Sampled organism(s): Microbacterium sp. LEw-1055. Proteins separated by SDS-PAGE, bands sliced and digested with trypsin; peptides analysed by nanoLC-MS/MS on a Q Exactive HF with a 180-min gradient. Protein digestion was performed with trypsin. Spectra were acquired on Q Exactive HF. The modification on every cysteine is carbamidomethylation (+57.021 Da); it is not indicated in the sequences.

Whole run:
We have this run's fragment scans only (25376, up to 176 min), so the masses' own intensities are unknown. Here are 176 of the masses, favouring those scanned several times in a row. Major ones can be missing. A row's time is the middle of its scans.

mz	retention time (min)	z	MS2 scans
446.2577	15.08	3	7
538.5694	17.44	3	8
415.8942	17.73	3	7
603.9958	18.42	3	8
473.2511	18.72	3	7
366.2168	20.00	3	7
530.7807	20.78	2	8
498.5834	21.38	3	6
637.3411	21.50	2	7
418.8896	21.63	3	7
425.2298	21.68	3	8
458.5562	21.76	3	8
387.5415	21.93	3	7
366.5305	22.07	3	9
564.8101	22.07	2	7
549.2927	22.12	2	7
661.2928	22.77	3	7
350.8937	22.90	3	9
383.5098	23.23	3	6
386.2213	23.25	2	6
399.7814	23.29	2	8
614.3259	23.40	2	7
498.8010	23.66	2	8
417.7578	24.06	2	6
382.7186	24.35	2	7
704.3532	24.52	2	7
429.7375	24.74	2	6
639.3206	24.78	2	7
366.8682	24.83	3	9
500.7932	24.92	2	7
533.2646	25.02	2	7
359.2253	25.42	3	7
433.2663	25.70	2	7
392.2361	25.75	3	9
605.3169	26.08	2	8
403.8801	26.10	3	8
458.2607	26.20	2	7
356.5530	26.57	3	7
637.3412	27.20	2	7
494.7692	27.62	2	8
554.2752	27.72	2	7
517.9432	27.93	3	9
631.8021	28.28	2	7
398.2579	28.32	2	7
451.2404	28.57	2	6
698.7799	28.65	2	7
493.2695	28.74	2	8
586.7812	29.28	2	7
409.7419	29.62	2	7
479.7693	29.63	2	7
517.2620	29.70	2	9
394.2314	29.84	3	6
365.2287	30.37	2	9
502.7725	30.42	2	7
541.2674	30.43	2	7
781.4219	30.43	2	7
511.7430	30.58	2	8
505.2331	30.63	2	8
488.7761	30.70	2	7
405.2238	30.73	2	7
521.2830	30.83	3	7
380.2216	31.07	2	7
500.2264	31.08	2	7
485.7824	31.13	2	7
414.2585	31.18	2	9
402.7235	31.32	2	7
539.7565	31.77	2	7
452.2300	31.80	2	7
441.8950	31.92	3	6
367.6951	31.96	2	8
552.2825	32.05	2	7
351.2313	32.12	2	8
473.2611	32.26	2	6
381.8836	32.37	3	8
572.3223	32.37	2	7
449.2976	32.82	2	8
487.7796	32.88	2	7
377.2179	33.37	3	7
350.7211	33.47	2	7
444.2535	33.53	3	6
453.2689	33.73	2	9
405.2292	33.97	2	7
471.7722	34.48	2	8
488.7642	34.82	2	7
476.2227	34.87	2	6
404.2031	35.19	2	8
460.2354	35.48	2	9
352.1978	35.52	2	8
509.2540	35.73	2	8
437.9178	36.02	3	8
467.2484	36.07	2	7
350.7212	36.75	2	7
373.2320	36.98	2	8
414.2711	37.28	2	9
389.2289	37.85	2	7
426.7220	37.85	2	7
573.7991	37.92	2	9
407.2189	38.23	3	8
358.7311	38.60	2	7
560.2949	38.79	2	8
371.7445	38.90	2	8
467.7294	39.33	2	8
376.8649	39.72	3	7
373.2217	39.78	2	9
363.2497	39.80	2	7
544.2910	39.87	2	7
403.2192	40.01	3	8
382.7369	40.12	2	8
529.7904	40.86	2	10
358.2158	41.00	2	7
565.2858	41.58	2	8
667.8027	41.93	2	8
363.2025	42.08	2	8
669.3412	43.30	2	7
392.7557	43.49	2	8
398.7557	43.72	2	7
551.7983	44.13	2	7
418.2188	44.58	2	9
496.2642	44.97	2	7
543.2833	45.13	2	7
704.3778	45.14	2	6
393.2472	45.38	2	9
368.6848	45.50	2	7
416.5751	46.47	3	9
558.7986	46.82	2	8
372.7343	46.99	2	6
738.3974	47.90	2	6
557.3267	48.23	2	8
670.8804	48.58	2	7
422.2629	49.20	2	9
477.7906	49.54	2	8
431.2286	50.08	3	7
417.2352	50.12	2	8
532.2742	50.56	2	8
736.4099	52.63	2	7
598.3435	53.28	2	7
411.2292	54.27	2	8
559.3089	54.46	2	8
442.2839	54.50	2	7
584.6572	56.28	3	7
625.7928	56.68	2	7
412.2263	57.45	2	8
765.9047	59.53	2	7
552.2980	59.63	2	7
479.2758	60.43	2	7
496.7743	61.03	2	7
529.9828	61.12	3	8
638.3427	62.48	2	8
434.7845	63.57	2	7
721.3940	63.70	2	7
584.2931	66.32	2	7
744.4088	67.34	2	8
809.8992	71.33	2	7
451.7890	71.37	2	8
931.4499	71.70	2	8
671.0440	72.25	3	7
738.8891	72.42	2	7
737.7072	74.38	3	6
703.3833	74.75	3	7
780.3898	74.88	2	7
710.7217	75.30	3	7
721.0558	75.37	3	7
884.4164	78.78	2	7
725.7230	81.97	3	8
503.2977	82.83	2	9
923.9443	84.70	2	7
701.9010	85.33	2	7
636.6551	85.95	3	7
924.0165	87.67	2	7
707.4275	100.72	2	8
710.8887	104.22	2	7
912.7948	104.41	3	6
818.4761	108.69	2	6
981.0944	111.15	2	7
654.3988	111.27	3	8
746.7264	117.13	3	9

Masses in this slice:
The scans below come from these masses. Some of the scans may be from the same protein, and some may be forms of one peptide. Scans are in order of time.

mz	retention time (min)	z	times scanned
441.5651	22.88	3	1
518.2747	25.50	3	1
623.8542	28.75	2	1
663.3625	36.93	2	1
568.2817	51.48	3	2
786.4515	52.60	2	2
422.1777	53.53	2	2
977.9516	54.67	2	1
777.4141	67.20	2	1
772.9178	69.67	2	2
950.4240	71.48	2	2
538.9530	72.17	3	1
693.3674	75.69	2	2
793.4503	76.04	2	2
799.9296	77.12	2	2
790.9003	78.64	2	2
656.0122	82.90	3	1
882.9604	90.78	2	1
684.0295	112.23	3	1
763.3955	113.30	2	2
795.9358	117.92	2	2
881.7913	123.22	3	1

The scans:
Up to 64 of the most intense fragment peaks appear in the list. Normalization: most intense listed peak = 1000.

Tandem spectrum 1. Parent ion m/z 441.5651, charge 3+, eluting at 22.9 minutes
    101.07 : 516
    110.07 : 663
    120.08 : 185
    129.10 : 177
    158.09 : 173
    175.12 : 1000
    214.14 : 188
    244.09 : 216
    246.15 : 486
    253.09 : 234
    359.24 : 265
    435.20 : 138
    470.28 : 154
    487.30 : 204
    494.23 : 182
Explained peaks:
ion	m/z
y1	175.12
y2	246.15
y3	359.24
y4	487.30
b4	494.23
y1-NH3	158.09
y4-NH3	470.28
int. QD	244.09
int. HD	253.09
Imm-Q	101.07
Imm-H	110.07
Call: IQHDVQDQLAR
Reliability: 99%

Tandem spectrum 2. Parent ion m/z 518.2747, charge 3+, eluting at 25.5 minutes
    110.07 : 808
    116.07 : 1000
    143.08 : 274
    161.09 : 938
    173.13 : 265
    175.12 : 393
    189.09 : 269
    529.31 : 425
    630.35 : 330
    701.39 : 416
Explained peaks:
ion	m/z
y1	175.12
y5	529.31
y6	630.35
y7	701.39
b2	189.09
a2	161.09
Imm-H	110.07
Call: TSLSPTGAHATPSAVR
Reliability: 90%

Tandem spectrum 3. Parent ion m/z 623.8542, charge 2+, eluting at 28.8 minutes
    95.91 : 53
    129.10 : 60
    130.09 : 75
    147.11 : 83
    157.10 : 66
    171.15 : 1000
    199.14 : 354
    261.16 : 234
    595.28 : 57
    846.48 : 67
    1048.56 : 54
Explained peaks:
ion	m/z
y1	147.11
y2	261.16
y10	1048.56
b2	199.14
y1-H2O	129.10
y1-NH3	130.09
a2	171.15
Call: VVTTNSATLVNK
Reliability: 90%
Source protein: 1-deoxy-D-xylulose 5-phosphate reductoisomerase (dxr, A0A147EXT5, Microbacterium testaceum)

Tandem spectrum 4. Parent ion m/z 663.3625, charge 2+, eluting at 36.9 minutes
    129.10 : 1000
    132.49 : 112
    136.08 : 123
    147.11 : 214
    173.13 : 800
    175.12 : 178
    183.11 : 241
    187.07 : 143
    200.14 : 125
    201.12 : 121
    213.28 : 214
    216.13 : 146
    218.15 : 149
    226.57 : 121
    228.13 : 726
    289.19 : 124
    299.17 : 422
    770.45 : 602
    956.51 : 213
Explained peaks:
ion	m/z
y1	175.12
y7	770.45
y9	956.51
b2	228.13
b3	299.17
a2	200.14
Call: LNAAGEPIQGTVR
Reliability: 90%

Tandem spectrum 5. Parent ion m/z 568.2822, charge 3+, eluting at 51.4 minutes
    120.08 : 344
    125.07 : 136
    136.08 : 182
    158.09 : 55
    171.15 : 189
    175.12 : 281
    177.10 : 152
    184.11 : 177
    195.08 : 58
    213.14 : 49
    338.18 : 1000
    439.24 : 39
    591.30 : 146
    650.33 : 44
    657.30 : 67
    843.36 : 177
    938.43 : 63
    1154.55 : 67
Explained peaks:
ion	m/z
y1	175.12
y2	338.18
y5	657.30
y7	843.36
b6	650.33
y1-NH3	158.09
y8-H2O	938.43
b2-NH3	195.08
a2	184.11
int. PARN	439.24
Imm-F	120.08
Imm-Y	136.08
Call: NPPARNPLGEGFDYR
Reliability: 90%

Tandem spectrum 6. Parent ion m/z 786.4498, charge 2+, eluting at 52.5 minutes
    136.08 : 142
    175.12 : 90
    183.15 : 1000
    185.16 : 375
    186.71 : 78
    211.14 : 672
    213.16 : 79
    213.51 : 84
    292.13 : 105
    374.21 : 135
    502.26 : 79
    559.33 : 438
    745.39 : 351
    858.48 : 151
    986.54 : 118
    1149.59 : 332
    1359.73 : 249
Explained peaks:
ion	m/z
y1	175.12
y4	559.33
y6	745.39
y7	858.48
y8	986.54
y9	1149.59
y11	1359.73
b2	213.16
a2	185.16
int. PI-CO	183.15
int. PI	211.14
int. YQ	292.13
int. PIY	374.21
int. PIYQ	502.26
Imm-Y	136.08
Call: LVPIYQIADKQQR
Reliability: 99%

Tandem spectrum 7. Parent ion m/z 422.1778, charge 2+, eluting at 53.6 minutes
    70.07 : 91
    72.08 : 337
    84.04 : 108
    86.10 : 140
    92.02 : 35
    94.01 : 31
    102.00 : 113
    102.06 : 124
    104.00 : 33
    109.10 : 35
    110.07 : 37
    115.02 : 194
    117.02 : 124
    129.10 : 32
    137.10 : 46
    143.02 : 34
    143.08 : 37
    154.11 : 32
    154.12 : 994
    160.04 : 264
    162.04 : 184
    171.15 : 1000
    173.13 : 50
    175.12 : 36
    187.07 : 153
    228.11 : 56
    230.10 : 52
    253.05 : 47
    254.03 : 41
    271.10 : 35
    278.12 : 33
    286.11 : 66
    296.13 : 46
Explained peaks: no ion series assigned
Call: no reliable match

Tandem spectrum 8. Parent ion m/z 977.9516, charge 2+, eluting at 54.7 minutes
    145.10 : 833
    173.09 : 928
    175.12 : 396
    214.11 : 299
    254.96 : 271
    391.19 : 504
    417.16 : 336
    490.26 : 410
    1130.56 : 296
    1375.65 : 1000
Explained peaks:
ion	m/z
y1	175.12
y3	391.19
y4	490.26
b2	173.09
b4	417.16
y10-CH4SO	1130.56
a2	145.10
Call: TAEDVGSTTEDM(+15.99)LVVSER
Reliability: 90%

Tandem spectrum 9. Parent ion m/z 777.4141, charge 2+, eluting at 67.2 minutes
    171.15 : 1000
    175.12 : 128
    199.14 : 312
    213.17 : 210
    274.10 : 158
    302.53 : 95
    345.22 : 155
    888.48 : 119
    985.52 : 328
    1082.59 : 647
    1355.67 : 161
Explained peaks:
ion	m/z
y1	175.12
y3	345.22
y8	888.48
y9	985.52
y10	1082.59
y13	1355.67
b2	199.14
a2	171.15
int. GDT	274.10
Call: VVGDTPPTAELEGLR
Reliability: 90%

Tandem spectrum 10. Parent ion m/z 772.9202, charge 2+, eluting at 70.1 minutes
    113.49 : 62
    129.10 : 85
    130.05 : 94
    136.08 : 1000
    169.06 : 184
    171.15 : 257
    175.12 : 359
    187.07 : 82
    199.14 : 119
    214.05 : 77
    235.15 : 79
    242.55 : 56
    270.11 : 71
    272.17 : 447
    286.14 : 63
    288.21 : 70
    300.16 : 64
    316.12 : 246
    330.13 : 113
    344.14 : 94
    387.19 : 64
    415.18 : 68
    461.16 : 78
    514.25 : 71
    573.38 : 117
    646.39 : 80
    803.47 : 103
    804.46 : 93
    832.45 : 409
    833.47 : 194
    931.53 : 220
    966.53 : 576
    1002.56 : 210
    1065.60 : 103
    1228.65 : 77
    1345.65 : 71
Explained peaks:
ion	m/z
y1	175.12
y2	288.21
y6	646.39
y8	832.45
y9	931.53
y10	1002.56
b2	199.14
a2	171.15
int. VGE	286.14
int. DLA	300.16
int. VDD	330.13
int. DDL	344.14
Call: VVDDLAVGESATVLR via the M+1 peak
Reliability: 99%

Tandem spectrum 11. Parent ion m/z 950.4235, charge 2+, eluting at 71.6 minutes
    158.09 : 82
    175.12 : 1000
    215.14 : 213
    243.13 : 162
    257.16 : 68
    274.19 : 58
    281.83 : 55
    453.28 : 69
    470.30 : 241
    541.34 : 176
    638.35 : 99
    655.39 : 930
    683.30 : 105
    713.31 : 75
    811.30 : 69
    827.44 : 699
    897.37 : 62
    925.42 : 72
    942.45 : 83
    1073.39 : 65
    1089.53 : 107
Explained peaks: no ion series assigned
Call: none found

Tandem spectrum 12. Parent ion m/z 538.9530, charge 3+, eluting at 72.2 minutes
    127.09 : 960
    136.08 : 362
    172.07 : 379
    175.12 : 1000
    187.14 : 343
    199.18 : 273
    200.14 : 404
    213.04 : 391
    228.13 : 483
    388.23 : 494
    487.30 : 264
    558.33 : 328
Explained peaks:
ion	m/z
y1	175.12
y4	388.23
y5	487.30
y6	558.33
b2	172.07
Call: GNEITLTGEAAAVAAAR
Reliability: 90%

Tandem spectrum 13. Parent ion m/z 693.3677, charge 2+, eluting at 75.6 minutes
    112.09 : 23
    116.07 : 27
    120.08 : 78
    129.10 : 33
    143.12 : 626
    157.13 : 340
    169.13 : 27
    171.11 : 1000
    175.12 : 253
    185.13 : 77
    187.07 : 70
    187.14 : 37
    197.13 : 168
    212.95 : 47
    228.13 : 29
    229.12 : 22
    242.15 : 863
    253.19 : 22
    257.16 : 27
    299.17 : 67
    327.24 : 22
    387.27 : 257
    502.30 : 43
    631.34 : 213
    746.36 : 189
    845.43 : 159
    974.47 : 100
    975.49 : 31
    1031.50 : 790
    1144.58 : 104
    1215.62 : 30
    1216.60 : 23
Explained peaks:
ion	m/z
y1	175.12
y3	387.27
y4	502.30
y5	631.34
y6	746.36
y7	845.43
y8	974.47
y9	1031.50
y10	1144.58
y11	1215.62
b2	171.11
b3	242.15
y2-NH3	257.16
a2	143.12
int. LA-CO	157.13
int. LA	185.13
int. GE	187.07
int. EV	229.12
Imm-R-NH3	112.09
Call: GLAIGEVDEDIVR
Reliability: 99%

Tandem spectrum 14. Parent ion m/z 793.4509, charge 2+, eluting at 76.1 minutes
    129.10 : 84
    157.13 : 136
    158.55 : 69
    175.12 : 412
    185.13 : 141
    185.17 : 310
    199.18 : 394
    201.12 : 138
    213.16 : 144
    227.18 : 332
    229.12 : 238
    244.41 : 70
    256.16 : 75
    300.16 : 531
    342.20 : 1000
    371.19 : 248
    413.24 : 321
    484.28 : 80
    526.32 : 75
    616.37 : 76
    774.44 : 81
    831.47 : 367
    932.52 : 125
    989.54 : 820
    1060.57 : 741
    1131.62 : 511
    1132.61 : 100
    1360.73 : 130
Explained peaks:
ion	m/z
y1	175.12
y6	616.37
y8	774.44
y9	831.47
y10	932.52
y11	989.54
y12	1060.57
y13	1131.62
b2	227.18
b3	342.20
b5	526.32
y4-NH3	413.24
a2	199.18
int. LA-CO	157.13
int. LA	185.13
int. LD-CO	201.12
int. LD	229.12
int. LAA	256.16
int. DLA	300.16
int. DLAA	371.19
Call: ILDLAAGTGASSVALAR
Reliability: 99%

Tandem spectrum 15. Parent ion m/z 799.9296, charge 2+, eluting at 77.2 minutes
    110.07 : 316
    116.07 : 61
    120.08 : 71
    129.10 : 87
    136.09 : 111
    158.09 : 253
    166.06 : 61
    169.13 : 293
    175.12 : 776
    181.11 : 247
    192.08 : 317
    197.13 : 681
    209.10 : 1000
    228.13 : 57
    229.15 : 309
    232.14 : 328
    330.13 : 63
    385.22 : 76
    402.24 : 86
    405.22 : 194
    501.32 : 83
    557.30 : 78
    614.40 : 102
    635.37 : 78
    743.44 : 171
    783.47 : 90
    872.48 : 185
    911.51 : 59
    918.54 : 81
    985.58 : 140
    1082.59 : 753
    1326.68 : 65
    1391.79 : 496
Explained peaks:
ion	m/z
y1	175.12
y4	402.24
y5	501.32
y6	614.40
y7	743.44
y8	872.48
y12++	635.37
b3	330.13
y1-NH3	158.09
y4-NH3	385.22
int. VAG	228.13
Call: VDDAGRLEEIVAGVR
Reliability: 99%
Further peaks fit a co-eluting peptide: AHPVIPSDLLPLDGR [z=2] - b2 209.10, y2 232.14, b4 405.22, y5 557.30, y7 783.47, y10 1082.59, y13 1391.79

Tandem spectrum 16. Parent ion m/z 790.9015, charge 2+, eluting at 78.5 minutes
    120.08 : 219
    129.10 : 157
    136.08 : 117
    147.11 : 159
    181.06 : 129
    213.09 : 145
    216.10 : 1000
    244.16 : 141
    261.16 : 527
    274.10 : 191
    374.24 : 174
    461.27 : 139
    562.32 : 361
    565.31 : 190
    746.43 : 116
Explained peaks:
ion	m/z
y1	147.11
y3	261.16
y4	374.24
y5	461.27
y6	562.32
y8	746.43
b2	216.10
y1-H2O	129.10
Imm-F	120.08
Call: SQTNFEQALTSLGGK
Reliability: 99%

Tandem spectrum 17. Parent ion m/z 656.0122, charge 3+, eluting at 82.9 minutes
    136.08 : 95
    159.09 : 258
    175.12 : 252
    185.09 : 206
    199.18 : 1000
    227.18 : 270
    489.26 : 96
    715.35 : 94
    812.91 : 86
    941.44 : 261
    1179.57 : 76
Explained peaks:
ion	m/z
y1	175.12
y4	489.26
y6	715.35
y14++	812.91
b2	227.18
a2	199.18
int. PS	185.09
Imm-W	159.09
Call: LLDPSMIVRPEPEGAWR
Reliability: 90%

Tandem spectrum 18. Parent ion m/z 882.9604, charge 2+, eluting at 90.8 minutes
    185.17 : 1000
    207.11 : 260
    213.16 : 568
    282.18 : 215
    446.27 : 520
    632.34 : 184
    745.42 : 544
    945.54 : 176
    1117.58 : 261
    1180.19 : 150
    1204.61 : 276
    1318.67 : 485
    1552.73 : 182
Explained peaks:
ion	m/z
y4	446.27
y6	632.34
y7	745.42
y9	945.54
y11	1117.58
y13	1318.67
b2	213.16
b12	1204.61
b3-H2O	282.18
a2	185.17
Call: VISFNSGDTVIADAIRS
Reliability: 99%

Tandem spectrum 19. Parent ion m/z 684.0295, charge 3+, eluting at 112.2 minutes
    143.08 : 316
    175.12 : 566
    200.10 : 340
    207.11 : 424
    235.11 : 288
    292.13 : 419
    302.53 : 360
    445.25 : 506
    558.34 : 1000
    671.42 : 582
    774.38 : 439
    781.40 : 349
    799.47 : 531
Explained peaks:
ion	m/z
y1	175.12
y4	445.25
y5	558.34
y6	671.42
y7	799.47
b8	781.40
int. AA	143.08
int. AQ	200.10
Call: MPLVGPDAAADAAAQLLAAQR
Reliability: 90%

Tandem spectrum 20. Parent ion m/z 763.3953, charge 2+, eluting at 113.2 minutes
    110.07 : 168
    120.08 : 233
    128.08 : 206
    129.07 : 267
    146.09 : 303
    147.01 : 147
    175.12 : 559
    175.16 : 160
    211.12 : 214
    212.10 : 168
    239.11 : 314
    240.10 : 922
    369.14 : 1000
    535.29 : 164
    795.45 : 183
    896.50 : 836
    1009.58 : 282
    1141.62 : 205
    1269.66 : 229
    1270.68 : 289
Explained peaks:
ion	m/z
y1	175.12
y4	535.29
y6	795.45
y7	896.50
y8	1009.58
y10	1269.66
b2-H2O	239.11
b2-NH3	240.10
b3-NH3	369.14
Imm-F	120.08
Call: QQEMLTFLNVFR
Reliability: 99%

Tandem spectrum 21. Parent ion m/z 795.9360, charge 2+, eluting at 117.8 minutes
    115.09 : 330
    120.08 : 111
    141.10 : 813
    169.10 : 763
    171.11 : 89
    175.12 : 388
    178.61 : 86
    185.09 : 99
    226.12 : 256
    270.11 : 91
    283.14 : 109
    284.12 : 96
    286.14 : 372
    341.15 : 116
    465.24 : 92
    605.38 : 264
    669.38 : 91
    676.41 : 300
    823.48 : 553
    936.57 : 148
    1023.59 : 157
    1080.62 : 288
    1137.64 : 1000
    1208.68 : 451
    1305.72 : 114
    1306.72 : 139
Explained peaks:
ion	m/z
y1	175.12
y5	605.38
y6	676.41
y7	823.48
y8	936.57
y9	1023.59
y10	1080.62
y11	1137.64
y12	1208.68
y13	1305.72
b2	171.11
b3	286.14
int. PA-CO	141.10
int. PA	169.10
int. PAG	226.12
int. GDP	270.11
int. PAGG	283.14
int. DPA	284.12
int. GDPA	341.15
Imm-F	120.08
y13 iso1	1306.72
Call: IGDPAGGSLFAGLFLR
Reliability: 99%
Source protein: Probable cytosol aminopeptidase (RSA3_13145, A0A147F5B3, Microbacterium testaceum)

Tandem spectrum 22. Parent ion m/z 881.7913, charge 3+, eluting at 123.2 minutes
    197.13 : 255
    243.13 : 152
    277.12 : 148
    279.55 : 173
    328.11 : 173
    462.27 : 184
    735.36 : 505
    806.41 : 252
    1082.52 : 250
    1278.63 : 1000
Explained peaks:
ion	m/z
y4	462.27
y7	735.36
y8	806.41
y10	1082.52
y12	1278.63
b2	243.13
int. PV	197.13
int. FE	277.12
int. PDD	328.11
Call: LEAGVLPDDIASALPVFEAGTDVSTR
Reliability: 60%
Not ruled out: something unlisted, 40%

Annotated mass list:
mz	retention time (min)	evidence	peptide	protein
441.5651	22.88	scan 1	IQHDVQDQLAR	-
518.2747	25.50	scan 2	TSLSPTGAHATPSAVR	-
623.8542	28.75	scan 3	VVTTNSATLVNK	dxr
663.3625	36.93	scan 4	LNAAGEPIQGTVR	-
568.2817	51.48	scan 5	NPPARNPLGEGFDYR	-
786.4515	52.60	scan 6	LVPIYQIADKQQR	-
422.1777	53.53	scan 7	unlabelled	-
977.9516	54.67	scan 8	TAEDVGSTTEDM(+15.99)LVVSER	-
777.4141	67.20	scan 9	VVGDTPPTAELEGLR	-
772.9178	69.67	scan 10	VVDDLAVGESATVLR via the M+1 peak	-
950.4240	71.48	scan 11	unlabelled	-
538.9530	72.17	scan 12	GNEITLTGEAAAVAAAR	-
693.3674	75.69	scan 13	GLAIGEVDEDIVR	-
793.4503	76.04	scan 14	ILDLAAGTGASSVALAR	-
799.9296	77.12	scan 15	VDDAGRLEEIVAGVR	-
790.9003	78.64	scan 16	SQTNFEQALTSLGGK	-
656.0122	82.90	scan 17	LLDPSMIVRPEPEGAWR	-
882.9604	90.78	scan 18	VISFNSGDTVIADAIRS	-
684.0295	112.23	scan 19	MPLVGPDAAADAAAQLLAAQR	-
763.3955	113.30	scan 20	QQEMLTFLNVFR	-
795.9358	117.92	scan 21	IGDPAGGSLFAGLFLR	Probable cytosol aminopeptidase (A0A147F5B3)
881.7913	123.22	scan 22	LEAGVLPDDIASALPVFEAGTDVSTR (uncertain)	-